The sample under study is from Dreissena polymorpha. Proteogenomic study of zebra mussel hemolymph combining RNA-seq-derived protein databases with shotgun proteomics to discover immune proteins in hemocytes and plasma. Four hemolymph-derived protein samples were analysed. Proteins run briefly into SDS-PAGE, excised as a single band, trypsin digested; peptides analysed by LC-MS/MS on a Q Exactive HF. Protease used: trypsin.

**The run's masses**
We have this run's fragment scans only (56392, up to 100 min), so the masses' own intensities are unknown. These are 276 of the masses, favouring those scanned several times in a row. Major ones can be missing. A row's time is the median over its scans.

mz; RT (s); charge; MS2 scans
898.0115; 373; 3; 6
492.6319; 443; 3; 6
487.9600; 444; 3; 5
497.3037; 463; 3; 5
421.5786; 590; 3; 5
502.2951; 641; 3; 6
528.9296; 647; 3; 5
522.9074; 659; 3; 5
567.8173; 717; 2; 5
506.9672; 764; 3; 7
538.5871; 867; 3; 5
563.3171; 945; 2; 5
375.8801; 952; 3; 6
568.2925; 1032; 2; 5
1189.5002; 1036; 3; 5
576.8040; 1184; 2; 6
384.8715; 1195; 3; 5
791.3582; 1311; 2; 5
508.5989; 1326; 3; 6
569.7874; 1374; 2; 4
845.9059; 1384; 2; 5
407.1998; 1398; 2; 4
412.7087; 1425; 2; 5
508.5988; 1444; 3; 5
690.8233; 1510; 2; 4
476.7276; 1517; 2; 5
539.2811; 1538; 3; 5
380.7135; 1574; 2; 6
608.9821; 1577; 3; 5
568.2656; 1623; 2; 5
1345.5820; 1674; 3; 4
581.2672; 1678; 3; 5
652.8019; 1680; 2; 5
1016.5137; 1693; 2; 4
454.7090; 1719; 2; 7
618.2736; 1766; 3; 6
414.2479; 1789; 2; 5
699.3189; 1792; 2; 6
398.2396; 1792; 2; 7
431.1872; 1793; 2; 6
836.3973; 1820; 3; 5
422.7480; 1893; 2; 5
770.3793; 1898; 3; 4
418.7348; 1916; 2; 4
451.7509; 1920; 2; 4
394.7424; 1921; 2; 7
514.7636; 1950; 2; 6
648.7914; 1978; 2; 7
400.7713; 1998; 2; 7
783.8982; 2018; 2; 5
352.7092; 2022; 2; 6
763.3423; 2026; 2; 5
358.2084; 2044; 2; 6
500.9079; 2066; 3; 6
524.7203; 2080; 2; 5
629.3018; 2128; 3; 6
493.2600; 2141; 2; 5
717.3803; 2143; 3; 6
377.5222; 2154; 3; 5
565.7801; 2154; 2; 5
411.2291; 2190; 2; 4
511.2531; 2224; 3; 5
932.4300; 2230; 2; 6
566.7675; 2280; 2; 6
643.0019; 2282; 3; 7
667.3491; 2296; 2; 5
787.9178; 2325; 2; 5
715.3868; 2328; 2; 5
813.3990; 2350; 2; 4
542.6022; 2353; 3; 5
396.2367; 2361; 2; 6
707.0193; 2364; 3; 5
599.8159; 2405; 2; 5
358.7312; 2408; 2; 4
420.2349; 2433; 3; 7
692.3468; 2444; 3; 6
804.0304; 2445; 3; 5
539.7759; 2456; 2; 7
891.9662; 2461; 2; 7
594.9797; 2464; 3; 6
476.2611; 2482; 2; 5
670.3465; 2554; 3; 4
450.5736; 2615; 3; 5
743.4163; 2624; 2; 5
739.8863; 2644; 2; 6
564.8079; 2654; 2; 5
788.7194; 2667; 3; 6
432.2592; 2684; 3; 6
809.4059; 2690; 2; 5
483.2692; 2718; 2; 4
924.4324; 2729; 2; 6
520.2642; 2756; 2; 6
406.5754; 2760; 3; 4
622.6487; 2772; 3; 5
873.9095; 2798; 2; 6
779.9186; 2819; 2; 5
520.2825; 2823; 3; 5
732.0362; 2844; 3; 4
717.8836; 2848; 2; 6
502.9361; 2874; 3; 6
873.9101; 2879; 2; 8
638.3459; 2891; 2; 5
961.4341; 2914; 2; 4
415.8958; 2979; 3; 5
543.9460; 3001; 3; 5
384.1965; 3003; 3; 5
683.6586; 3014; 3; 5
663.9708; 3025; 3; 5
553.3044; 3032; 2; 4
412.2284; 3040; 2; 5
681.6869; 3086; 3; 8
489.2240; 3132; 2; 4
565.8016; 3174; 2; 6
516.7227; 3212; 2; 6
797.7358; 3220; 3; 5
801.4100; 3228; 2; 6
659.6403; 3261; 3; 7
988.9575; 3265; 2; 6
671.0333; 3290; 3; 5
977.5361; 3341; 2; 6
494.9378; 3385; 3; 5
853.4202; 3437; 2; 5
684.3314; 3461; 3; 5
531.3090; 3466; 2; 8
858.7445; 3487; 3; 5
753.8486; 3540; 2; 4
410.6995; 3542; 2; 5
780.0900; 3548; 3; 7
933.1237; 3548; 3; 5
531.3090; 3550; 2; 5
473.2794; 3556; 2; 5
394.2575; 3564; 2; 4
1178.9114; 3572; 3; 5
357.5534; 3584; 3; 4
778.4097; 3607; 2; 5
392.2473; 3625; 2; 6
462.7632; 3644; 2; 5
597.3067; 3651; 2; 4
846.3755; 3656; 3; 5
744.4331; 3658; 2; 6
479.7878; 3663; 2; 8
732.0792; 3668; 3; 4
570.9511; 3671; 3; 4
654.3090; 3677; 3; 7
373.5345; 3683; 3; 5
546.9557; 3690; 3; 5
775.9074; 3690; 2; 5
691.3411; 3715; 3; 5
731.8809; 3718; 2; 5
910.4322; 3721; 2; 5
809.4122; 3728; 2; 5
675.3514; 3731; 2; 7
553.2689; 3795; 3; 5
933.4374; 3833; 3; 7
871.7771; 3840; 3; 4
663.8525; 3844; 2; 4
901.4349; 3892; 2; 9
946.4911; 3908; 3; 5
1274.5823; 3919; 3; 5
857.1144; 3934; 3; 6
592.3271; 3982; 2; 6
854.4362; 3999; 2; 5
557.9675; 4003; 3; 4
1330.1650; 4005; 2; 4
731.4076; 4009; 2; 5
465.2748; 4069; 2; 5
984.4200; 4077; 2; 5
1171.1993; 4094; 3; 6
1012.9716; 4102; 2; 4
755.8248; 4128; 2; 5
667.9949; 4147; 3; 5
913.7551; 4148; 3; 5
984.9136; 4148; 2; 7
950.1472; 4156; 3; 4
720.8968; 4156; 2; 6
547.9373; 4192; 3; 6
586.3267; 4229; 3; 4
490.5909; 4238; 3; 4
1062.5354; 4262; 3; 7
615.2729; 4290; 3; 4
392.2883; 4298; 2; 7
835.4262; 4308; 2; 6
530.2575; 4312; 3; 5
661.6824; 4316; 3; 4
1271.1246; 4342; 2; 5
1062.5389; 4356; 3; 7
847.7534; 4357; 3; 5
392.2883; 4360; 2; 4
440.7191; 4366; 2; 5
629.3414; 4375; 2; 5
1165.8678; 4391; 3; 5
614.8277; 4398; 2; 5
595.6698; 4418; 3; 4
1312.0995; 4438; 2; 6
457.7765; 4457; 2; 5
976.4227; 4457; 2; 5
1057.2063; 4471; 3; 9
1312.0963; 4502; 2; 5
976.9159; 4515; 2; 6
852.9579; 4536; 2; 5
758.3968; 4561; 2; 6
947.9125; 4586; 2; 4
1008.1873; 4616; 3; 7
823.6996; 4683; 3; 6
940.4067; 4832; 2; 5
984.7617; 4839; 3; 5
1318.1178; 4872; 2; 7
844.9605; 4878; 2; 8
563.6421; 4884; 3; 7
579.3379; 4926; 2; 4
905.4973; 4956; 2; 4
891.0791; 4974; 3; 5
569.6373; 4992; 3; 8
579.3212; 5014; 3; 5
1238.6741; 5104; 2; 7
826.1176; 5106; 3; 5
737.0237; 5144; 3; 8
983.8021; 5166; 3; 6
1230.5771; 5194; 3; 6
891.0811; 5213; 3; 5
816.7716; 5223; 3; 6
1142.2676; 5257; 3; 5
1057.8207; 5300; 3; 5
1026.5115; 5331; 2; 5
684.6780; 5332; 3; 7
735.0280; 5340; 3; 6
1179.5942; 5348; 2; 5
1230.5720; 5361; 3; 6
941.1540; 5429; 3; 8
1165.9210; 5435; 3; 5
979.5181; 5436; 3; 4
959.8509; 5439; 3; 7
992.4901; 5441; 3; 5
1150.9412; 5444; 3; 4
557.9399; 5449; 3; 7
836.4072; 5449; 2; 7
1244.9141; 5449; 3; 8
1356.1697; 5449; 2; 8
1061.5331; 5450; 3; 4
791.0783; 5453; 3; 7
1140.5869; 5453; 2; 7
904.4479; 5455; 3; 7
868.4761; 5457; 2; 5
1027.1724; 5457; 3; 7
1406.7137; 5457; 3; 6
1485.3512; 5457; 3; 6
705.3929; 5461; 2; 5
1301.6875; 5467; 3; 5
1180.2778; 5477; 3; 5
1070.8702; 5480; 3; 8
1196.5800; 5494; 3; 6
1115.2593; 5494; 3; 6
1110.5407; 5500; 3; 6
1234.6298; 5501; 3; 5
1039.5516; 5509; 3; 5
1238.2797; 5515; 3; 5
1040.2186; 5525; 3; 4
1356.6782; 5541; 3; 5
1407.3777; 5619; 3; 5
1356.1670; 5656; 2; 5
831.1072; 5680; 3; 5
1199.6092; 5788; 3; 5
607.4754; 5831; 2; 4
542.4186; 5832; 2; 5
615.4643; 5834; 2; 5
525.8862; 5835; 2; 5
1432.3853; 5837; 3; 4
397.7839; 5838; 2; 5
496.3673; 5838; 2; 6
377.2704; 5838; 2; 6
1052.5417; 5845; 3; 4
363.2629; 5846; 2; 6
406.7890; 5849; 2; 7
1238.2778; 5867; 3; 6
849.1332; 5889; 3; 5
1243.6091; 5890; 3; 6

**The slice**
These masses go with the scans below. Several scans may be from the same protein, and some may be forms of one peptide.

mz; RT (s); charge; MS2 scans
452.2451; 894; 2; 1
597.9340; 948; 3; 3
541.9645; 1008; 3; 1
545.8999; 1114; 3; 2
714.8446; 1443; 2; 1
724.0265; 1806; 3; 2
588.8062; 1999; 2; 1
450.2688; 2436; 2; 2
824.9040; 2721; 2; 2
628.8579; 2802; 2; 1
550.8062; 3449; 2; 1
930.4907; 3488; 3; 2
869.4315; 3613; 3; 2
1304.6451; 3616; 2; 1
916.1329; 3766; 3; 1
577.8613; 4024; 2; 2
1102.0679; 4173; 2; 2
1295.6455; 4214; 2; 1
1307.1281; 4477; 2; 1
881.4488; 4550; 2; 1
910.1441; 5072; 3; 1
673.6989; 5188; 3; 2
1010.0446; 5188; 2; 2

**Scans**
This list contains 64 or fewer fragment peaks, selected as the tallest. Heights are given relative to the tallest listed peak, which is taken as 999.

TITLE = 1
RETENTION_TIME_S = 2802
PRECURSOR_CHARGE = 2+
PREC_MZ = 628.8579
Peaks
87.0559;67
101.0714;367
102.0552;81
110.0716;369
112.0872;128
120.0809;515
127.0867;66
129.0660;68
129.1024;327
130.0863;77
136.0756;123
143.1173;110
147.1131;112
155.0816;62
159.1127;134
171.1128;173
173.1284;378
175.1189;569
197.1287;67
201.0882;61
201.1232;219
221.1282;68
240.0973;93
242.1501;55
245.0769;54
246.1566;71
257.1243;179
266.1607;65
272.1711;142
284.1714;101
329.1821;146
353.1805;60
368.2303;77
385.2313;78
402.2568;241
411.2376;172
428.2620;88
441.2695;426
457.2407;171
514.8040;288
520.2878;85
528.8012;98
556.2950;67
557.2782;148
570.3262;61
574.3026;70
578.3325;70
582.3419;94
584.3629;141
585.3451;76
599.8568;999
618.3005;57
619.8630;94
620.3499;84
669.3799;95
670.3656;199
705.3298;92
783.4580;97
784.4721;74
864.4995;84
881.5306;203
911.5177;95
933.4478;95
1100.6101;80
Marked peaks:
mz,ion
175.1189,y1
402.2568,y3
574.3026,y5
528.8012,y9^2+
585.3451,y10^2+
201.1232,b2
329.1821,b3
457.2407,b4
570.3262,b5
385.2313,y3-NH3
556.2950,y5-H2O
557.2782,y5-NH3
669.3799,y6-H2O
670.3656,y6-NH3
520.2878,y9-NH3^2+
173.1284,a2
620.3499,p-NH3^2+
101.0714,imm. Q
112.0872,imm. R-NH3
Call: SLQQILGDARR
ID confidence: 99%
From: Vinculin (DPMN_012852, A0A9D4N7T8)

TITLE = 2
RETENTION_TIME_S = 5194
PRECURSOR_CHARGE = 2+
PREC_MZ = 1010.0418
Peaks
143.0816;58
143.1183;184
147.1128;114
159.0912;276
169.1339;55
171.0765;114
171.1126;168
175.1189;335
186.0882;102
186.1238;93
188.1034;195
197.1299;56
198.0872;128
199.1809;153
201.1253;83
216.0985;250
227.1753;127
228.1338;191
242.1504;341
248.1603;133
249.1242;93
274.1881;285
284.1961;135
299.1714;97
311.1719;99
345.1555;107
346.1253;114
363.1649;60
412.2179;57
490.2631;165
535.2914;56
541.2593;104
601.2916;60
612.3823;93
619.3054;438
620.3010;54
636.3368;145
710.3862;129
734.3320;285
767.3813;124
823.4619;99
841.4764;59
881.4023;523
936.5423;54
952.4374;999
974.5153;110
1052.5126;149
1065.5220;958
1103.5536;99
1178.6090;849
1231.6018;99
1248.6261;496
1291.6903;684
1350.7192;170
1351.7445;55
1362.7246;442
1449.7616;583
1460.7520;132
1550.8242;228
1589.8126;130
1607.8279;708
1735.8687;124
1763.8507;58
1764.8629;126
Marked peaks:
mz,ion
175.1189,y1
274.1881,y2
490.2631,y4
619.3054,y5
734.3320,y6
881.4023,y7
952.4374,y8
1065.5220,y9
1178.6090,y10
1291.6903,y11
1362.7246,y12
1449.7616,y13
1550.8242,y14
1607.8279,y15
1735.8687,y16
171.1126,b2
284.1961,b3
841.4764,b9
601.2916,y5-H2O
1589.8126,y15-H2O
710.3862,b8-H2O
823.4619,b9-H2O
936.5423,b10-H2O
143.1183,a2
186.0882,int QG
199.1809,int IL-CO
227.1753,int IL
242.1504,int LQ
299.1714,int LQG
346.1253,int ESE
Call: GILQGTSALLLAFDESEVR
ID confidence: 99%
From: Vinculin (DPMN_012852, A0A9D4N7T8)

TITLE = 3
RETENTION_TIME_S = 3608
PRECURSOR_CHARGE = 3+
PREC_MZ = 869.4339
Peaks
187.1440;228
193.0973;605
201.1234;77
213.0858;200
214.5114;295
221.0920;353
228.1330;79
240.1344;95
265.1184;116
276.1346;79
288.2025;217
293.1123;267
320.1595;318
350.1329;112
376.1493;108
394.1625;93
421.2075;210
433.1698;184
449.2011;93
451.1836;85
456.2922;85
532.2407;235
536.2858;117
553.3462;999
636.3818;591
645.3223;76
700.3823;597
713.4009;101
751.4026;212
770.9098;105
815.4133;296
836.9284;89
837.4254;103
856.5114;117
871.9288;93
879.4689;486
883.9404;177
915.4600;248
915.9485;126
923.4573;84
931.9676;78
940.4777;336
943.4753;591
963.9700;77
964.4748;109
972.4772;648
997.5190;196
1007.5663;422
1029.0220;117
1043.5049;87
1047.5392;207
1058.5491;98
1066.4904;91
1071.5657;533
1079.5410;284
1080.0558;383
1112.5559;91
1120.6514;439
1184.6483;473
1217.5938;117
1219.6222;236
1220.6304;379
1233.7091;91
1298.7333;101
Marked peaks:
mz,ion
288.2025,y2
456.2922,y4
553.3462,y5
700.3823,y6
815.4133,y7
943.4753,y8
1071.5657,y9
536.2858,y9^2+
1184.6483,y10
713.4009,y12^2+
770.9098,y13^2+
871.9288,y15^2+
915.4600,y16^2+
972.4772,y17^2+
1029.0220,y18^2+
1079.5410,y19^2+
320.1595,b3
449.2011,b4
636.3818,y6-CH4SO
879.4689,y8-CH4SO
1007.5663,y9-CH4SO
1120.6514,y10-CH4SO
940.4777,y17-CH4SO^2+
963.9700,y17-NH3^2+
1047.5392,y19-CH4SO^2+
532.2407,b5-H2O
645.3223,b6-H2O
421.2075,a4
193.0973,int GY-CO
221.0920,int GY
228.1330,int IN
265.1184,int YE-CO
293.1123,int YE
350.1329,int GYE
376.1493,int YET-H2O
394.1625,int YET
451.1836,int GYET
964.4748,y17-NH3^2+ iso1
Call: VGYETINSSDDQILKQDM(+15.99)PPALR
ID confidence: 99%
From: Vinculin (DPMN_012852, A0A9D4N7T8)

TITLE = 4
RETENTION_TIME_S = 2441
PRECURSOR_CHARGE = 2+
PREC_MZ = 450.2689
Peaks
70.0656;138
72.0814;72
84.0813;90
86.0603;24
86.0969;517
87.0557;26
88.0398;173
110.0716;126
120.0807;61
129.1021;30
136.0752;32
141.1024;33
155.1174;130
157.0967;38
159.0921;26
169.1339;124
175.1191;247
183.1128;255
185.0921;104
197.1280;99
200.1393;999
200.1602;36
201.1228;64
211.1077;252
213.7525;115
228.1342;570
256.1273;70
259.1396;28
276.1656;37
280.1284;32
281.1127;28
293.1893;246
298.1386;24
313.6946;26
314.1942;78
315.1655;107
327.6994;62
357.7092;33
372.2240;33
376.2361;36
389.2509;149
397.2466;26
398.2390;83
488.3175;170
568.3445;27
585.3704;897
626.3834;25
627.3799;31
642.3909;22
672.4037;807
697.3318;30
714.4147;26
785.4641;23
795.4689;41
Marked peaks:
mz,ion
175.1191,y1
276.1656,y2
389.2509,y3
488.3175,y4
585.3704,y5
293.1893,y5^2+
672.4037,y6
228.1342,b2
315.1655,b3
259.1396,y2-NH3
372.2240,y3-NH3
568.3445,y5-NH3
327.6994,y6-H2O^2+
211.1077,b2-NH3
298.1386,b3-NH3
87.0557,a1
200.1393,a2
157.0967,int SP-CO
169.1339,int PV-CO
183.1128,int LS-H2O
185.0921,int SP
197.1280,int PV
201.1228,int LS
397.2466,int LSPV
70.0656,imm. P
72.0814,imm. V
86.0969,imm. L/I
Call: NLSPVLTR
ID confidence: 99%
From: Vinculin (DPMN_012852, A0A9D4N7T8)

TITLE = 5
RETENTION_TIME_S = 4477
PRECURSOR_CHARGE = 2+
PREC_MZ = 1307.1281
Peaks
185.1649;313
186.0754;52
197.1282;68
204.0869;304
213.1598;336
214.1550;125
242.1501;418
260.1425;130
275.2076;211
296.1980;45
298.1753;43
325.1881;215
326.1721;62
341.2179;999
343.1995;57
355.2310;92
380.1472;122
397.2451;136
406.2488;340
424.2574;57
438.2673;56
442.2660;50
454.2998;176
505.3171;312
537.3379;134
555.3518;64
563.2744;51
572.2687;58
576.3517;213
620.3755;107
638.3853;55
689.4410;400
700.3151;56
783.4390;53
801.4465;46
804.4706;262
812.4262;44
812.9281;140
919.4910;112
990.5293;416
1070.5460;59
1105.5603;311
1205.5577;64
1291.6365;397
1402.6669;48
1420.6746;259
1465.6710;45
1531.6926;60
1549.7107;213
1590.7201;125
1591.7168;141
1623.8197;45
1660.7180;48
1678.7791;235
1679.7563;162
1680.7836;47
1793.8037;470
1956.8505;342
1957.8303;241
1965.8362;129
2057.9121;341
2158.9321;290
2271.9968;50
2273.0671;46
Marked peaks:
mz,ion
275.2076,y2
406.2488,y3
505.3171,y4
576.3517,y5
689.4410,y6
804.4706,y7
919.4910,y8
990.5293,y9
1105.5603,y10
1291.6365,y11
1420.6746,y12
1549.7107,y13
1678.7791,y14
1793.8037,y15
1956.8505,y16
2057.9121,y17
2158.9321,y18
2271.9968,y19
213.1598,b2
341.2179,b3
454.2998,b4
555.3518,b5
1402.6669,y12-H2O
1531.6926,y13-H2O
537.3379,b5-H2O
638.3853,b6-H2O
801.4465,b7-H2O
185.1649,a2
214.1550,int LQ-CO
242.1501,int LQ
260.1425,int MK
325.1881,int QLT-H2O
343.1995,int QLT
355.2310,int LQL
380.1472,int TYD
Call: VLQLTTYDEEEWDADDLAVMKK at M+1
ID confidence: 99%
From: Vinculin (DPMN_012852, A0A9D4N7T8)

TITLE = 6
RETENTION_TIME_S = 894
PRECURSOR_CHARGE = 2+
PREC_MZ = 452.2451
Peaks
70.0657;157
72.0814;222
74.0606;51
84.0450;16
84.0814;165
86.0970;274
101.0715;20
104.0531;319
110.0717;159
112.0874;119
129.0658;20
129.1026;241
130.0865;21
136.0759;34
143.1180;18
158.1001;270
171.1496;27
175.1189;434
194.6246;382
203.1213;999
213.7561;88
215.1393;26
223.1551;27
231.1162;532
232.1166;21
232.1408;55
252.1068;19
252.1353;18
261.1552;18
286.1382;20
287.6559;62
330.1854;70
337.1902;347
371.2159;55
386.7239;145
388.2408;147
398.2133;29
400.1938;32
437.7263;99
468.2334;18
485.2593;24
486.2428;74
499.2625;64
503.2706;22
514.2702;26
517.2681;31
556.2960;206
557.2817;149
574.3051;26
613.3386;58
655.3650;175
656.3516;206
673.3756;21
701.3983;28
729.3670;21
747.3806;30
Marked peaks:
mz,ion
175.1189,y1
388.2408,y3
503.2706,y4
252.1353,y4^2+
574.3051,y5
287.6559,y5^2+
673.3756,y6
337.1902,y6^2+
386.7239,y7^2+
231.1162,b2
330.1854,b3
729.3670,b7
371.2159,y3-NH3
485.2593,y4-H2O
486.2428,y4-NH3
556.2960,y5-H2O
557.2817,y5-NH3
655.3650,y6-H2O
656.3516,y6-NH3
203.1213,a2
286.1382,int VAD
400.1938,int ADGR
72.0814,imm. V
104.0531,imm. M
112.0874,imm. R-NH3
Call: MVVADGRR
ID confidence: 99%
From: Vinculin (DPMN_012852, A0A9D4N7T8)

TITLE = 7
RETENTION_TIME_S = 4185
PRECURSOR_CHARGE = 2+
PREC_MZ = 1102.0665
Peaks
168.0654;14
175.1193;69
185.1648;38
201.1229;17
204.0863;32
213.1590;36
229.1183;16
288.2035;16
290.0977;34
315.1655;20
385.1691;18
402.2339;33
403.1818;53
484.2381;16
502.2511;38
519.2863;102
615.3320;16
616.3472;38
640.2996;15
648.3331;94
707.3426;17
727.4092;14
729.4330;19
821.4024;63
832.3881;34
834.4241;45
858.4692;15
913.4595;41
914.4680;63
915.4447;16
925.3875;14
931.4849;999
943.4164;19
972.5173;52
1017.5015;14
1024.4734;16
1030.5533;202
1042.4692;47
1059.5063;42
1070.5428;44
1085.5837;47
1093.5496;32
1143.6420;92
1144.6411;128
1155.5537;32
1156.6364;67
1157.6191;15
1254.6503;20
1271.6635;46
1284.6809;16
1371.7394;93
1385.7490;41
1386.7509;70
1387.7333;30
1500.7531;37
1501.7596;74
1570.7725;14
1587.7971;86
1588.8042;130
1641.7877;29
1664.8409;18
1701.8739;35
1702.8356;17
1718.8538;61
Marked peaks:
mz,ion
616.3472,y5
729.4330,y6
858.4692,y7
972.5173,y8
1156.6364,y10
1284.6809,y11
1371.7394,y12
1718.8538,y15
832.3881,b8
1587.7971,b15
315.1655,y3-NH3
1570.7725,b15-NH3
1093.5496,p-NH3^2+
1588.8042,b15 iso1
Call: AVSNLESMSQALNELRQQGK
ID confidence: 90%
From: Vinculin (DPMN_012852, A0A9D4N7T8)
Likely interfering peptide: VLSSDLSDNQLVPSVEGSSIR/2 at m/z 1101.57, with y1 175.1193, b2 213.1590, y2 288.2035, b5 502.2511, y5 519.2863, b6 615.3320, y8 834.4241, y9 931.4849, y10 1030.5533, y14 1500.7531

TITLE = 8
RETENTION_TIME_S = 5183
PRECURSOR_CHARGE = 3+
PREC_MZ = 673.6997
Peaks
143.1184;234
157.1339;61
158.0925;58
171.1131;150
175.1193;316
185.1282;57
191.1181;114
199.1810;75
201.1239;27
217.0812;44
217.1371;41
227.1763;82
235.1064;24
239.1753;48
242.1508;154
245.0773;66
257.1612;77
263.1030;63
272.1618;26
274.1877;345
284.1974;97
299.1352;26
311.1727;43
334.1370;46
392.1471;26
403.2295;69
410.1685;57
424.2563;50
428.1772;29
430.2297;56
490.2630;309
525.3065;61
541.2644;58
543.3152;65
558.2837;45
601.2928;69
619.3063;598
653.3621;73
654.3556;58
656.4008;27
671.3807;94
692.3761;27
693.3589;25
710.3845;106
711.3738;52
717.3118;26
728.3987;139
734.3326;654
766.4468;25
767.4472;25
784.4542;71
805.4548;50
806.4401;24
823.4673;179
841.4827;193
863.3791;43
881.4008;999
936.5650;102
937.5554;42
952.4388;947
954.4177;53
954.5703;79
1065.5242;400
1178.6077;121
The same neutral mass as scan 2, in a different charge state and at about the same time. Recurring here: that scan's y2, y4, y5, y6, y7, y8, y9 and y10.
Marked peaks:
mz,ion
175.1193,y1
274.1877,y2
403.2295,y3
490.2630,y4
619.3063,y5
734.3326,y6
881.4008,y7
952.4388,y8
1065.5242,y9
1178.6077,y10
171.1131,b2
284.1974,b3
728.3987,b8
841.4827,b9
954.5703,b10
158.0925,y1-NH3
257.1612,y2-NH3
601.2928,y5-H2O
717.3118,y6-NH3
710.3845,b8-H2O
711.3738,b8-NH3
823.4673,b9-H2O
143.1184,a2
157.1339,int AL-CO
185.1282,int AL
199.1810,int IL-CO
217.0812,int ES
227.1763,int IL
235.1064,int FD-CO
242.1508,int LQ
245.0773,int DE
263.1030,int FD
272.1618,int SAL
392.1471,int FDE
Call: GILQGTSALLLAFDESEVR
ID confidence: 99%
From: Vinculin (DPMN_012852, A0A9D4N7T8)

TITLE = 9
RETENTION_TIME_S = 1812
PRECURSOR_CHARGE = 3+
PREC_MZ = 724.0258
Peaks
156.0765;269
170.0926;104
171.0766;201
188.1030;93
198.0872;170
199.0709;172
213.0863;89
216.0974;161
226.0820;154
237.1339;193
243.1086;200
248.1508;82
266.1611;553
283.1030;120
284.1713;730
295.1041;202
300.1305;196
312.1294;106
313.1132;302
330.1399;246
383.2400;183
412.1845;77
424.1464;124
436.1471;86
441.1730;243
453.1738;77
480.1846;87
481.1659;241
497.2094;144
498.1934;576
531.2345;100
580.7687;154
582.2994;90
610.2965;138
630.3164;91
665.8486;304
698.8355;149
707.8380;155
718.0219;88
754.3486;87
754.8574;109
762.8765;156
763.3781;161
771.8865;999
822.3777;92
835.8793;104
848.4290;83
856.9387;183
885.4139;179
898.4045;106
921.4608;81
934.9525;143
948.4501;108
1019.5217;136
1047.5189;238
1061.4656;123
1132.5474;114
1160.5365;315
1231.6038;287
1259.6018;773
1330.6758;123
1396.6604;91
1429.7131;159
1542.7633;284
Marked peaks:
mz,ion
284.1713,y2
383.2400,y3
1330.6758,y11
665.8486,y11^2+
1542.7633,y13
771.8865,y13^2+
856.9387,y15^2+
216.0974,b2
330.1399,b3
266.1611,y2-H2O
762.8765,y13-H2O^2+
763.3781,y13-NH3^2+
848.4290,y15-NH3^2+
198.0872,b2-H2O
199.0709,b2-NH3
312.1294,b3-H2O
313.1132,b3-NH3
441.1730,b4-NH3
497.2094,b5-H2O
498.1934,b5-NH3
610.2965,b6-H2O
822.3777,b8-H2O
754.3486,b14-H2O^2+
835.8793,b15-H2O^2+
885.4139,b16-H2O^2+
934.9525,b17-H2O^2+
188.1030,a2
718.0219,p-H2O^3+
213.0863,int PD
237.1339,int VH
243.1086,int NQ
300.1305,int NQG
412.1845,int PDAQ
Call: QSNQGIPDAQTNRDYVVHK
ID confidence: 90%
From: Vinculin (DPMN_012852, A0A9D4N7T8)

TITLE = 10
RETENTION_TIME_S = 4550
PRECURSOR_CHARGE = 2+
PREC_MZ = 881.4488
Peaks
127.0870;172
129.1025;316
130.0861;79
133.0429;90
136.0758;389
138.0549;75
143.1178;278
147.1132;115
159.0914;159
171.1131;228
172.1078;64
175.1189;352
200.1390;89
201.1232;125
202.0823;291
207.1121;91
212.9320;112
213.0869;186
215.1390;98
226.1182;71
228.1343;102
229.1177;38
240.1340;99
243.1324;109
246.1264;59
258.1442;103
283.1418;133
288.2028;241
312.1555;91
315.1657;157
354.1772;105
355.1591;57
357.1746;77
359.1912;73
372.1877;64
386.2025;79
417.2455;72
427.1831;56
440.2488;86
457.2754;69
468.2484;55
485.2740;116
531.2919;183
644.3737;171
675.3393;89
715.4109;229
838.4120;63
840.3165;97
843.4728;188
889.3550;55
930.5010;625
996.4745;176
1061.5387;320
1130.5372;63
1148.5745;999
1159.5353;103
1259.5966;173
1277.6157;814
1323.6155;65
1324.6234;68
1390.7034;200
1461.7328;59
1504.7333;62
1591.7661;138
Relative to scan 7, this peptide measures about 441.24 Da lighter. Shifted by that mass: that scan's y6 to 288.2028 (y2 here), y8 to 531.2919 (y4 here), y10 to 715.4109 (y6 here), y12 to 930.5010 (y8 here), y15 to 1277.6157 (y11 here).
Marked peaks:
mz,ion
175.1189,y1
288.2028,y2
417.2455,y3
531.2919,y4
644.3737,y5
715.4109,y6
843.4728,y7
930.5010,y8
1061.5387,y9
1148.5745,y10
1277.6157,y11
1390.7034,y12
1504.7333,y13
1591.7661,y14
171.1131,b2
258.1442,b3
372.1877,b4
485.2740,b5
1259.5966,y11-H2O
240.1340,b3-H2O
354.1772,b4-H2O
355.1591,b4-NH3
468.2484,b5-NH3
143.1178,a2
457.2754,a5
200.1390,int NL-CO
202.0823,int SN
215.1390,int LE-CO
228.1343,int NL
243.1324,int LE
315.1657,int SNL
357.1746,int NLE
Call: AVSNLESMSQALNELR
ID confidence: 90%
From: Vinculin (DPMN_012852, A0A9D4N7T8)

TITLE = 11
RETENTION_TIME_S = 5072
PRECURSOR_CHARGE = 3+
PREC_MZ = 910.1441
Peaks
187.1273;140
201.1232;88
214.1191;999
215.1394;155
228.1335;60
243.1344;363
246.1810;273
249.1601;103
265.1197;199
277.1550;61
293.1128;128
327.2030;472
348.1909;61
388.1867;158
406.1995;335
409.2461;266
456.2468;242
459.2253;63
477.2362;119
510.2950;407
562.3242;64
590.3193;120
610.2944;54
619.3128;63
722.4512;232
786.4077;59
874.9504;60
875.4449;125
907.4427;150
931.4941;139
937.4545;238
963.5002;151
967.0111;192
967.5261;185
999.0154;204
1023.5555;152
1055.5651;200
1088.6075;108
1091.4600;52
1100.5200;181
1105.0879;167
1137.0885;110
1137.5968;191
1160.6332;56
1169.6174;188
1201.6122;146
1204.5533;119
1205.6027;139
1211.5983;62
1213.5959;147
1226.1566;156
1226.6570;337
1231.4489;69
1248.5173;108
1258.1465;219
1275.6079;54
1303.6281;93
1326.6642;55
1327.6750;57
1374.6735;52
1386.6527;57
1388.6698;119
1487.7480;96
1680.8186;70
Marked peaks:
mz,ion
246.1810,y2
409.2461,y3
510.2950,y4
722.4512,y6
963.5002,y16^2+
999.0154,y17^2+
1055.5651,y18^2+
1137.0885,y19^2+
1201.6122,y20^2+
1258.1465,y21^2+
214.1191,b2
327.2030,b3
456.2468,b4
619.3128,b5
1023.5555,y18-CH4SO^2+
1105.0879,y19-CH4SO^2+
1169.6174,y20-CH4SO^2+
1226.1566,y21-CH4SO^2+
786.4077,b7-NH3
937.4545,b16-H2O^2+
201.1232,int VT
215.1394,int IT
243.1344,int LE
249.1601,int YL-CO
265.1197,int TY
277.1550,int YL
293.1128,int EY
348.1909,int YLA
388.1867,int LEY-H2O
406.1995,int LEY
477.2362,int EYLA
1137.5968,y19^2+ iso1
1226.6570,y21-CH4SO^2+ iso1
Call: NVLEYLAITEVVDRM(+15.99)EDLVTYVK
ID confidence: 90%
From: Vinculin (DPMN_012852, A0A9D4N7T8)

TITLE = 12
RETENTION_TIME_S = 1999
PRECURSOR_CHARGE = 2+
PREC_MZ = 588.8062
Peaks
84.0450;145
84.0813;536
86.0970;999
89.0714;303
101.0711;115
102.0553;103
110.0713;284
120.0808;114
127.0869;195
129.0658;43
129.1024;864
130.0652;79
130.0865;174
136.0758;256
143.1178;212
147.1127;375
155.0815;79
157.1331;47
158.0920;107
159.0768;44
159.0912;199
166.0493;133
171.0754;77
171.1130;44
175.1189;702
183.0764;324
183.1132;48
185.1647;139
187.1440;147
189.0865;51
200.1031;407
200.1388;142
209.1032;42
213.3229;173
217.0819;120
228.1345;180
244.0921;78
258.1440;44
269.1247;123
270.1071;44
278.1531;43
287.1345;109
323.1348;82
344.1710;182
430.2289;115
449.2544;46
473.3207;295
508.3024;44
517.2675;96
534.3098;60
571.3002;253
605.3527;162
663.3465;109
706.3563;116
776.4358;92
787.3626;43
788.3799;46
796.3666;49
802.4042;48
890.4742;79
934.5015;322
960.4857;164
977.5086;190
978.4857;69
Marked peaks:
mz,ion
147.1127,y1
278.1531,y2
449.2544,y3
706.3563,y5
890.4742,y7
977.5086,y8
200.1031,b2
287.1345,b3
129.1024,y1-H2O
130.0865,y1-NH3
960.4857,y8-NH3
183.0764,b2-NH3
269.1247,b3-H2O
270.1071,b3-NH3
84.0450,imm. E-H2O
84.0813,imm. K-NH3
86.0970,imm. L/I
101.0711,imm. Q
102.0553,imm. E
Call: AQSALEQK(+43.01)MK
ID confidence: 80%
From: Vinculin (DPMN_012852, A0A9D4N7T8), if the peptide is right

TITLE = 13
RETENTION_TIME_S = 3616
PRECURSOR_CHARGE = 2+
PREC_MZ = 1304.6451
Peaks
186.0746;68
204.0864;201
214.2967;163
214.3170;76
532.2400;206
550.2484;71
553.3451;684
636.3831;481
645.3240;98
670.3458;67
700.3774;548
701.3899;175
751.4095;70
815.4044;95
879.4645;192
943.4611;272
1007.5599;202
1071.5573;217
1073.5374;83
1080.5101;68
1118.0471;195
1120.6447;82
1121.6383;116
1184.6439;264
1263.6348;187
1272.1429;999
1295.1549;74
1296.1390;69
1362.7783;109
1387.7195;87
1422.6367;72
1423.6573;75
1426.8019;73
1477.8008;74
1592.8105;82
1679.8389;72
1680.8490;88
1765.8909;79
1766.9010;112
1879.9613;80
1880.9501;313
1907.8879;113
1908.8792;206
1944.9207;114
Marked peaks:
mz,ion
553.3451,y5
700.3774,y6
815.4044,y7
943.4611,y8
1071.5573,y9
1184.6439,y10
550.2484,b5
1422.6367,b13
636.3831,y6-CH4SO
751.4095,y7-CH4SO
879.4645,y8-CH4SO
1007.5599,y9-CH4SO
1120.6447,y10-CH4SO
1765.8909,y16-CH4SO
532.2400,b5-H2O
645.3240,b6-H2O
1121.6383,y10-CH4SO iso1
1766.9010,y16-CH4SO iso1
Call: VGYETINSSDDQILKQDM(+15.99)PPALR at M+2
ID confidence: 75%
Not ruled out: VGYETIN(+0.98)SSDDQILKQDM(+15.99)PPALR at M+1, 5%; VGYETINSSDDQ(+0.98)ILKQDM(+15.99)PPALR at M+1, 5%
The 1 Da shift has two readings: isotope or deamidation.
From: Vinculin (DPMN_012852, A0A9D4N7T8)

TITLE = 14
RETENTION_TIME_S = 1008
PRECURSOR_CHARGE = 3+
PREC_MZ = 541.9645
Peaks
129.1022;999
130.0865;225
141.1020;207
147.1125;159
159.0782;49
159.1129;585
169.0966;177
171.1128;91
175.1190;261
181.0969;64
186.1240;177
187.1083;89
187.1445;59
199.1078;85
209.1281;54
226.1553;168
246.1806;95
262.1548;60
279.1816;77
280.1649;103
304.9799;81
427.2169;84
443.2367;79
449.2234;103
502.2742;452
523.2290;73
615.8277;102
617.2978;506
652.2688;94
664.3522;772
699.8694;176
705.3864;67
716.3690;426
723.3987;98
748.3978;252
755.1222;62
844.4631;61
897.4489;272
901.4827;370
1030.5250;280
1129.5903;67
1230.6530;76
Marked peaks:
mz,ion
175.1190,y1
502.2742,y4
617.2978,y5
716.3690,y6
844.4631,y7
901.4827,y8
1030.5250,y9
1129.5903,y10
1230.6530,y11
615.8277,y11^2+
664.3522,y12^2+
443.2367,y12^3+
699.8694,y13^2+
748.3978,y14^2+
226.1553,b2
723.3987,b7
209.1281,b2-NH3
279.1816,b3-H2O
280.1649,b3-NH3
705.3864,b7-H2O
141.1020,int PA-CO
169.0966,int PA
171.1128,int PT-CO
181.0969,int PT-H2O
186.1240,int GK
199.1078,int PT
427.2169,int PTVE
Call: KPAPTVEGKVDQAQR
ID confidence: 99%
From: Vinculin (DPMN_012852, A0A9D4N7T8)

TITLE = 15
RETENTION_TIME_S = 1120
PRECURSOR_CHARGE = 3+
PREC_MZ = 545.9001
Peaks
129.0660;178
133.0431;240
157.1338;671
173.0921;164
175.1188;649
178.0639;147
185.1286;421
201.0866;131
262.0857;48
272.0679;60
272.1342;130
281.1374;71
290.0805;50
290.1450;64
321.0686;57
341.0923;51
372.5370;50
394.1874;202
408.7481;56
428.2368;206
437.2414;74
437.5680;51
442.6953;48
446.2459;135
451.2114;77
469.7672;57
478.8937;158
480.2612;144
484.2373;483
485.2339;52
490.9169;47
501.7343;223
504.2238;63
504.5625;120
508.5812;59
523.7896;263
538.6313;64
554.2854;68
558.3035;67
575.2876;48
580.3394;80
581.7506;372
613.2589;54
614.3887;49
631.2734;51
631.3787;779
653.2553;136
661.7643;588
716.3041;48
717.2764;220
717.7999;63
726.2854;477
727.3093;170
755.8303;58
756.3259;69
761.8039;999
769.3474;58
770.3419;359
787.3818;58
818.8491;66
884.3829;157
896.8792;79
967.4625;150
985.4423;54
Marked peaks:
mz,ion
175.1188,y1
290.1450,y2
446.2459,y3
281.1374,y4^2+
394.1874,y6^2+
451.2114,y7^2+
501.7343,y8^2+
581.7506,y9^2+
661.7643,y10^2+
726.2854,y11^2+
761.8039,y12^2+
185.1286,b2
272.1342,y2-H2O
428.2368,y3-H2O
770.3419,y6-NH3
884.3829,y7-NH3
442.6953,y7-NH3^2+
985.4423,y8-NH3
653.2553,y10-NH3^2+
717.2764,b6-H2O
157.1338,a2
173.0921,int AE-CO
201.0866,int AE
262.0857,int C(+57.02)T
272.0679,int EC(+57.02)-H2O
290.0805,int EC(+57.02)
321.0686,int C(+57.02)C(+57.02)
613.2589,int PEDRD
133.0431,imm. C(cam)
Call: IAEC(+57.02)C(+57.02)TNPEDRDR
ID confidence: 99%
From: Vinculin (DPMN_012852, A0A9D4N7T8)

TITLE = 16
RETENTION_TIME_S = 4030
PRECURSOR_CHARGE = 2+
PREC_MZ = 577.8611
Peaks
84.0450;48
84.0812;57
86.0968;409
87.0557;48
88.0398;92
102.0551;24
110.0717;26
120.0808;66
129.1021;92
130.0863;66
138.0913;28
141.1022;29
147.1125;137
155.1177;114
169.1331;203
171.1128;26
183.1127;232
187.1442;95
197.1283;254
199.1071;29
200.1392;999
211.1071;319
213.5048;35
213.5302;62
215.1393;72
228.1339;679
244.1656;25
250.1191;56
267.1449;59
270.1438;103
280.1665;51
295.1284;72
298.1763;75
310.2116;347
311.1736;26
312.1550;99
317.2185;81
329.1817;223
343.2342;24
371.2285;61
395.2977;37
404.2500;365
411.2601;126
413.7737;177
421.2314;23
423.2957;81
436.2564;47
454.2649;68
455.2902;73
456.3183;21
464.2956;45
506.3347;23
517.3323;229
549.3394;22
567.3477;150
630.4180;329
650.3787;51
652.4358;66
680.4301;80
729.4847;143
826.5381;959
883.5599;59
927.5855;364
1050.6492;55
Marked peaks:
mz,ion
147.1125,y1
317.2185,y3
404.2500,y4
517.3323,y5
630.4180,y6
729.4847,y7
826.5381,y8
413.7737,y8^2+
927.5855,y9
464.2956,y9^2+
228.1339,b2
329.1817,b3
129.1021,y1-H2O
130.0863,y1-NH3
455.2902,y9-H2O^2+
211.1071,b2-NH3
311.1736,b3-H2O
312.1550,b3-NH3
87.0557,a1
200.1392,a2
169.1331,int PV-CO
171.1128,int GI
187.1442,int LT-CO
197.1283,int PV
199.1071,int TP
215.1393,int LT
280.1665,int TPV-H2O
298.1763,int TPV
310.2116,int PVL
371.2285,int LISG
411.2601,int LTPV
423.2957,int PVLI
567.3477,int PVLISG
84.0812,imm. K-NH3
86.0968,imm. L/I
Call: NLTPVLISGIK
ID confidence: 99%
From: Vinculin (DPMN_012852, A0A9D4N7T8)

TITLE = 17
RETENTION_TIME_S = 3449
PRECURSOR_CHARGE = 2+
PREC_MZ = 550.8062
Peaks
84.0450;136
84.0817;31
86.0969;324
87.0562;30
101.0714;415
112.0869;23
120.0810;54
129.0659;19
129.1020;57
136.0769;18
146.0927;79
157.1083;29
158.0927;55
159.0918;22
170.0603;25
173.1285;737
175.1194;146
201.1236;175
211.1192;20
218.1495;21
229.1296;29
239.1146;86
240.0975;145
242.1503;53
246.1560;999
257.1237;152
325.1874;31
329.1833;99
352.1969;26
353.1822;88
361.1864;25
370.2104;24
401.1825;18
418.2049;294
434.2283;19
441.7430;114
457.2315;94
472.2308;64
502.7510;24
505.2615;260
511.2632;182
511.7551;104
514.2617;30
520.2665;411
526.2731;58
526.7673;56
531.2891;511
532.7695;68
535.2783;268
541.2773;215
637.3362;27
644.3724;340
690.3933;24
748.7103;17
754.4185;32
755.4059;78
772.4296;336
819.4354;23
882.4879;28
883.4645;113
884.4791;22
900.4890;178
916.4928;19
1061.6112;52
Relative to scan 1, the neutral mass is about 156.10 Da lighter. Shared peaks include scan 1's b2, b3 and y1. Moved by the same mass: that scan's y3 to 246.1560 (y2 here), y5 to 418.2049 (y4 here).
Marked peaks:
mz,ion
175.1194,y1
246.1560,y2
361.1864,y3
418.2049,y4
531.2891,y5
644.3724,y6
772.4296,y7
900.4890,y8
201.1236,b2
329.1833,b3
157.1083,y1-H2O
158.0927,y1-NH3
229.1296,y2-NH3
401.1825,y4-NH3
514.2617,y5-NH3
754.4185,y7-H2O
755.4059,y7-NH3
882.4879,y8-H2O
883.4645,y8-NH3
441.7430,y8-H2O^2+
173.1285,a2
242.1503,int LQ
257.1237,int QQ
370.2104,int LQQ
84.0450,imm. Q-NH3
86.0969,imm. L/I
101.0714,imm. Q
112.0869,imm. R-NH3
Call: SLQQILGDAR
ID confidence: 99%
From: Vinculin (DPMN_012852, A0A9D4N7T8)

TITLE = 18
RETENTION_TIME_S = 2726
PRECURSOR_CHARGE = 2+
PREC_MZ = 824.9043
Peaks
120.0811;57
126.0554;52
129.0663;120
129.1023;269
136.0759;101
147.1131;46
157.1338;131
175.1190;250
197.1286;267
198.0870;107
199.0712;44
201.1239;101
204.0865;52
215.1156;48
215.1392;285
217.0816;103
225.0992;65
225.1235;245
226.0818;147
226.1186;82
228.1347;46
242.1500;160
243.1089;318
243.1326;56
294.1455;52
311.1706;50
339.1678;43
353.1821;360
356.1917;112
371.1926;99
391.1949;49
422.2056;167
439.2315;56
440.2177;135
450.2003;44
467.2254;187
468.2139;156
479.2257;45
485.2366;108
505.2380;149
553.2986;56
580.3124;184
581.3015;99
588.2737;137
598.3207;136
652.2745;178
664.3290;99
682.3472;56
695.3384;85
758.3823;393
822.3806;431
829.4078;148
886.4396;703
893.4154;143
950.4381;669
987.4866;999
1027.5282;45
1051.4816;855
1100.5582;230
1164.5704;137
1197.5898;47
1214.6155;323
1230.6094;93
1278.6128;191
Marked peaks:
mz,ion
175.1190,y1
391.1949,y3
505.2380,y4
652.2745,y5
822.3806,y7
893.4154,y8
950.4381,y9
1051.4816,y10
1164.5704,y11
1278.6128,y12
243.1326,b2
371.1926,b3
485.2366,b4
598.3207,b5
588.2737,y5-CH4SO
758.3823,y7-CH4SO
886.4396,y9-CH4SO
987.4866,y10-CH4SO
1214.6155,y12-CH4SO
225.1235,b2-H2O
353.1821,b3-H2O
467.2254,b4-H2O
468.2139,b4-NH3
580.3124,b5-H2O
682.3472,b6-NH3
215.1392,a2
129.0663,int GA
199.0712,int SE-H2O
215.1156,int QN-CO
217.0816,int SE
228.1347,int NL
242.1500,int LQ
243.1089,int QN
356.1917,int LQN
Call: ELQNLTGAGIM(+15.99)NSER
ID confidence: 99%
From: Vinculin (DPMN_012852, A0A9D4N7T8)

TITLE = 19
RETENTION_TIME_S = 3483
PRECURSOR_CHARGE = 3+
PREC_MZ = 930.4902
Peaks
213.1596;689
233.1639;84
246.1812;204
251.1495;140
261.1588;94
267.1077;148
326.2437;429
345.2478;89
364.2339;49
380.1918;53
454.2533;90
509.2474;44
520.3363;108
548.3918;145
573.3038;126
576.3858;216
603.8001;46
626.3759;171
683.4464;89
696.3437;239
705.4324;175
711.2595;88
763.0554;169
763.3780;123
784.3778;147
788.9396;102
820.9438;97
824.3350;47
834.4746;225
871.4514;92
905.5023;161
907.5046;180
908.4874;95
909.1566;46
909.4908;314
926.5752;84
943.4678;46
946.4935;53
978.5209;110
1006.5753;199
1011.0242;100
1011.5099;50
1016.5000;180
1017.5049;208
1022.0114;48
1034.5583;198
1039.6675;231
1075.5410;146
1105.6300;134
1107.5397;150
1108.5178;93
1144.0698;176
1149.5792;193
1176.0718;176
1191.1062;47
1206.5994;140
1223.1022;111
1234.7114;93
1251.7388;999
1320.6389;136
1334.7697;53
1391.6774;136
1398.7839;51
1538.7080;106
Marked peaks:
mz,ion
246.1812,y2
345.2478,y3
683.4464,y6
926.5752,y8
1039.6675,y9
520.3363,y9^2+
1251.7388,y11
626.3759,y11^2+
1398.7839,y12
820.9438,y15^2+
1107.5397,y20^2+
1176.0718,y21^2+
213.1596,b2
326.2437,b3
576.3858,b5
705.4324,b6
834.4746,b7
905.5023,b8
1034.5583,b9
1149.5792,b10
1206.5994,b11
603.8001,b11^2+
1320.6389,b12
1391.6774,b13
696.3437,b13^2+
1538.7080,b14
1223.1022,b22^2+
1234.7114,y11-NH3
788.9396,y15-CH4SO^2+
1075.5410,y20-CH4SO^2+
1144.0698,y21-CH4SO^2+
548.3918,a5
909.1566,p-CH4SO^3+
251.1495,int LH
267.1077,int HE
364.2339,int ILH
380.1918,int LHE
Call: LVILHEEAEDGNAM(+15.99)PDLSRPIQVVK
ID confidence: 99%
From: Vinculin (DPMN_012852, A0A9D4N7T8)

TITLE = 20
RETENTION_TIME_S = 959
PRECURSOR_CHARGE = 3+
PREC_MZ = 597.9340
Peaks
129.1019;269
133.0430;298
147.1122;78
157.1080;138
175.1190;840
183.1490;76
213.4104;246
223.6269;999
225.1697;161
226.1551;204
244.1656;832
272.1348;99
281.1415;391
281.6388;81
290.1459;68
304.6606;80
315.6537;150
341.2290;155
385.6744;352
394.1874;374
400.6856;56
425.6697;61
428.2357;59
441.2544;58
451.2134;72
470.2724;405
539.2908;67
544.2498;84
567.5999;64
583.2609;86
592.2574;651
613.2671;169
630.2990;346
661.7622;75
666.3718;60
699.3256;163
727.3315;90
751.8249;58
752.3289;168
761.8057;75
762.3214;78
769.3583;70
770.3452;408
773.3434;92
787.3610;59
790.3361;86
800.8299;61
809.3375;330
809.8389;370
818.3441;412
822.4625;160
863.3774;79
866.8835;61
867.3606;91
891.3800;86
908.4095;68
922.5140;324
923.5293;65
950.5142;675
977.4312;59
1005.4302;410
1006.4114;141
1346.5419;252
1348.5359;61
Compared with scan 15, this peptide measures about 156.10 Da heavier. The peaks in common include scan 15's y1, y2, y4^2+, y6^2+, y7^2+, y10^2+ and y12^2+. Shifted by that mass: scan 15's b2 to 341.2290 (b3 here).
Marked peaks:
mz,ion
175.1190,y1
290.1459,y2
223.6269,y3^2+
281.1415,y4^2+
787.3610,y6
394.1874,y6^2+
451.2134,y7^2+
661.7622,y10^2+
761.8057,y12^2+
818.3441,y13^2+
341.2290,b3
470.2724,b4
630.2990,b5
315.6537,b5^2+
790.3361,b6
891.3800,b7
1005.4302,b8
1346.5419,b11
751.8249,b12^2+
809.3375,b13^2+
157.1080,y1-H2O
272.1348,y2-H2O
428.2357,y3-H2O
544.2498,y4-NH3
769.3583,y6-H2O
770.3452,y6-NH3
385.6744,y6-NH3^2+
809.8389,y13-NH3^2+
613.2671,b5-NH3
800.8299,b13-NH3^2+
977.4312,a8
592.2574,p-NH3^3+
133.0430,imm. C(cam)
Call: RIAEC(+57.02)C(+57.02)TNPEDRDR
ID confidence: 99%
From: Vinculin (DPMN_012852, A0A9D4N7T8)

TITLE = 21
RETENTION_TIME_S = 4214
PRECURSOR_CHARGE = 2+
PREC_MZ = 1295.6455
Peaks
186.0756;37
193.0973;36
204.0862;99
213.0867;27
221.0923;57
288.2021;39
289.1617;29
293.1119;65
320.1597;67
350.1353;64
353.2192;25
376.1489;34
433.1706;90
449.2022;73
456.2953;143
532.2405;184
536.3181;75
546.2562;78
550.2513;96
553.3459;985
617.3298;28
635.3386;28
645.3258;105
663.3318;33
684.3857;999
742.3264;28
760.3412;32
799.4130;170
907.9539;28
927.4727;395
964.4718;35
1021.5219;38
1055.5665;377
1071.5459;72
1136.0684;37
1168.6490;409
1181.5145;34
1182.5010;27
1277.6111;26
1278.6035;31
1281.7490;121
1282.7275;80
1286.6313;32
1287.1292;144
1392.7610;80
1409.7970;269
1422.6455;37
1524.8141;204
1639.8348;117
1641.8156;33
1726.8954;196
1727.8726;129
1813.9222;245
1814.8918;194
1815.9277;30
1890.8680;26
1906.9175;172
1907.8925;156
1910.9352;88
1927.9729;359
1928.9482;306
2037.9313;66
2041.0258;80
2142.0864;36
Relative to scan 3, this peptide measures about 16.00 Da lighter. Recurring here: that scan's b3, b4, y2, y4 and y5. Moved by the same mass: that scan's y6 to 684.3857, y7 to 799.4130, y8 to 927.4727, y9 to 1055.5665, y10 to 1168.6490.
Marked peaks:
mz,ion
288.2021,y2
456.2953,y4
553.3459,y5
684.3857,y6
799.4130,y7
927.4727,y8
1055.5665,y9
1168.6490,y10
1281.7490,y11
1409.7970,y12
1524.8141,y13
1639.8348,y14
1726.8954,y15
1813.9222,y16
1927.9729,y17
964.4718,y17^2+
2041.0258,y18
2142.0864,y19
1071.5459,y19^2+
1136.0684,y20^2+
320.1597,b3
449.2022,b4
550.2513,b5
663.3318,b6
1181.5145,b11
1422.6455,b13
1906.9175,b17
2037.9313,b18
536.3181,y5-NH3
1392.7610,y12-NH3
1910.9352,y17-NH3
532.2405,b5-H2O
645.3258,b6-H2O
760.3412,b7-NH3
635.3386,a6
1286.6313,p-H2O^2+
1287.1292,p-NH3^2+
193.0973,int GY-CO
221.0923,int GY
293.1119,int YE
350.1353,int GYE
Call: VGYETINSSDDQILKQDMPPALR
ID confidence: 99%
From: Vinculin (DPMN_012852, A0A9D4N7T8)

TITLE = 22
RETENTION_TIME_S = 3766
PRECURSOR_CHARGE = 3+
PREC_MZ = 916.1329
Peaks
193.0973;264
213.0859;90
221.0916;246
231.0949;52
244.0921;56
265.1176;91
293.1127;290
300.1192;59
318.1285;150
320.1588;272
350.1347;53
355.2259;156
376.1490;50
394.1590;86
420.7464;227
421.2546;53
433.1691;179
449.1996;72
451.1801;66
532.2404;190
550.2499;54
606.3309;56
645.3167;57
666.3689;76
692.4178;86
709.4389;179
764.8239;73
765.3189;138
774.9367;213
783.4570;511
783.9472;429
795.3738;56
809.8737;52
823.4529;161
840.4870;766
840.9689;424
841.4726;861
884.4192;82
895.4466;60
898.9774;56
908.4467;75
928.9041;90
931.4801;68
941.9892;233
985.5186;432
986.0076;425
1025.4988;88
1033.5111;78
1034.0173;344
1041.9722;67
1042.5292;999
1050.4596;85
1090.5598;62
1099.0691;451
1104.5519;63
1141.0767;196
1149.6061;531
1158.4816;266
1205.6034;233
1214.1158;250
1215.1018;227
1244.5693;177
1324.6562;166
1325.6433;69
Compared with scan 21, the neutral mass is about 156.10 Da heavier. Recurring here: that scan's b3, b4 and b5. Moved by the same mass, divided by the ion's charge: that scan's y5 to 709.4389 (y6 here), y6 to 840.4870 (y7 here), y17^2+ to 1042.5292 (y18^2+ here), y19^2+ to 1149.6061 (y20^2+ here), y20^2+ to 1214.1158 (y21^2+ here).
Marked peaks:
mz,ion
709.4389,y6
355.2259,y6^2+
840.4870,y7
420.7464,y7^2+
606.3309,y10^2+
783.4570,y13^2+
840.9689,y14^2+
941.9892,y16^2+
985.5186,y17^2+
1042.5292,y18^2+
1099.0691,y19^2+
1149.6061,y20^2+
1214.1158,y21^2+
320.1588,b3
449.1996,b4
550.2499,b5
692.4178,y6-NH3
823.4529,y7-NH3
774.9367,y13-NH3^2+
1033.5111,y18-H2O^2+
1034.0173,y18-NH3^2+
1090.5598,y19-NH3^2+
1141.0767,y20-NH3^2+
1205.6034,y21-NH3^2+
532.2404,b5-H2O
645.3167,b6-H2O
193.0973,int GY-CO
213.0859,int ET-H2O
221.0916,int GY
231.0949,int ET
244.0921,int DQ
265.1176,int YE-CO
293.1127,int YE
350.1347,int GYE
376.1490,int YET-H2O
394.1590,int YET
451.1801,int GYET
Call: VGYETINSSDDQILKQDMPPALRR
ID confidence: 90%
From: Vinculin (DPMN_012852, A0A9D4N7T8)

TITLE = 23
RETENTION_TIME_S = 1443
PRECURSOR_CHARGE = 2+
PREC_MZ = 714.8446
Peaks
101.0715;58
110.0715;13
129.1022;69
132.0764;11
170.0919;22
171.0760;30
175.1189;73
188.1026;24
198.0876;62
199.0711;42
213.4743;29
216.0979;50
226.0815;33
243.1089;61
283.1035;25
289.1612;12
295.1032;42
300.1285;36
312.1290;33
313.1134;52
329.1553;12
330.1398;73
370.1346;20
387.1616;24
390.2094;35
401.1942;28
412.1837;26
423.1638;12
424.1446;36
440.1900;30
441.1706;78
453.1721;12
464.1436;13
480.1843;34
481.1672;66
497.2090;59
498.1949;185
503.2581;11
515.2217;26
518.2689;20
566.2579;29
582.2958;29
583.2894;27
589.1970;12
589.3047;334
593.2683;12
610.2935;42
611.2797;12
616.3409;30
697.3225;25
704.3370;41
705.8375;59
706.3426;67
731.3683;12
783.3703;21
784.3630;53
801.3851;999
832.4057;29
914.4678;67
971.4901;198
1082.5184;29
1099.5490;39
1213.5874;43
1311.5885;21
Against scan 9, the neutral mass is about 741.38 Da lighter. The peaks in common include scan 9's b2 and b3. Moved by the same mass, divided by the ion's charge: that scan's y11 to 589.3047 (y5 here), y13 to 801.3851 (y7 here), y13^2+ to 401.1942 (y7^2+ here).
Marked peaks:
mz,ion
175.1189,y1
289.1612,y2
390.2094,y3
518.2689,y4
589.3047,y5
704.3370,y6
801.3851,y7
401.1942,y7^2+
914.4678,y8
971.4901,y9
1099.5490,y10
1213.5874,y11
216.0979,b2
330.1398,b3
515.2217,b5
783.3703,y7-H2O
784.3630,y7-NH3
1082.5184,y10-NH3
198.0876,b2-H2O
199.0711,b2-NH3
312.1290,b3-H2O
313.1134,b3-NH3
440.1900,b4-H2O
441.1706,b4-NH3
497.2090,b5-H2O
498.1949,b5-NH3
610.2935,b6-H2O
611.2797,b6-NH3
101.0715,a1
188.1026,a2
705.8375,p-H2O^2+
243.1089,int NQ
300.1285,int NQG
387.1616,int SNQG
412.1837,int PDAQ
706.3426,p-H2O^2+ iso1
Call: QSNQGIPDAQTNR
ID confidence: 99%
From: Vinculin (DPMN_012852, A0A9D4N7T8)

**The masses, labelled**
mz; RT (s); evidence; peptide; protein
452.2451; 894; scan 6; MVVADGRR; Vinculin (A0A9D4N7T8)
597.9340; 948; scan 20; RIAEC(+57.02)C(+57.02)TNPEDRDR; Vinculin (A0A9D4N7T8)
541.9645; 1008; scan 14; KPAPTVEGKVDQAQR; Vinculin (A0A9D4N7T8)
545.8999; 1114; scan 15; IAEC(+57.02)C(+57.02)TNPEDRDR; Vinculin (A0A9D4N7T8)
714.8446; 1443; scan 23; QSNQGIPDAQTNR; Vinculin (A0A9D4N7T8)
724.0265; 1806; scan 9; QSNQGIPDAQTNRDYVVHK; Vinculin (A0A9D4N7T8)
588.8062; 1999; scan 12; AQSALEQK(+43.01)MK (uncertain); Vinculin (A0A9D4N7T8), if the peptide is right
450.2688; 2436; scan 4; NLSPVLTR; Vinculin (A0A9D4N7T8)
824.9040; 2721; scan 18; ELQNLTGAGIM(+15.99)NSER; Vinculin (A0A9D4N7T8)
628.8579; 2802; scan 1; SLQQILGDARR; Vinculin (A0A9D4N7T8)
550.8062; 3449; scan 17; SLQQILGDAR; Vinculin (A0A9D4N7T8)
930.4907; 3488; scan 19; LVILHEEAEDGNAM(+15.99)PDLSRPIQVVK; Vinculin (A0A9D4N7T8)
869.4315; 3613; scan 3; VGYETINSSDDQILKQDM(+15.99)PPALR; Vinculin (A0A9D4N7T8)
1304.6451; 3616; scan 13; VGYETINSSDDQILKQDM(+15.99)PPALR at M+2 (uncertain); Vinculin (A0A9D4N7T8)
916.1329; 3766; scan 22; VGYETINSSDDQILKQDMPPALRR; Vinculin (A0A9D4N7T8)
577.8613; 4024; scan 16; NLTPVLISGIK; Vinculin (A0A9D4N7T8)
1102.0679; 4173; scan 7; AVSNLESMSQALNELRQQGK; Vinculin (A0A9D4N7T8)
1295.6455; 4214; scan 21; VGYETINSSDDQILKQDMPPALR; Vinculin (A0A9D4N7T8)
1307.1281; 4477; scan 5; VLQLTTYDEEEWDADDLAVMKK at M+1; Vinculin (A0A9D4N7T8)
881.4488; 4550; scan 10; AVSNLESMSQALNELR; Vinculin (A0A9D4N7T8)
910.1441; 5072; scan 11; NVLEYLAITEVVDRM(+15.99)EDLVTYVK; Vinculin (A0A9D4N7T8)
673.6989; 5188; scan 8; GILQGTSALLLAFDESEVR; Vinculin (A0A9D4N7T8)
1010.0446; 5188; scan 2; GILQGTSALLLAFDESEVR; Vinculin (A0A9D4N7T8)

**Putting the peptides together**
- Scans 1, 2, 3, 4, 5, 6, 7, 8, 9, 10, 11, 13, 14, 15, 16, 17, 18, 19, 20, 21, 22 and 23: 19 peptides of Vinculin (DPMN_012852, A0A9D4N7T8). These scans cover residues 4-28, 37-60, 94-112, 120-150, 180-190, 197-215, 226-247, 277-300, 304-323, 342-356, 361-375 and 394-401 of its 1009 residues. Scan 12 may belong here too.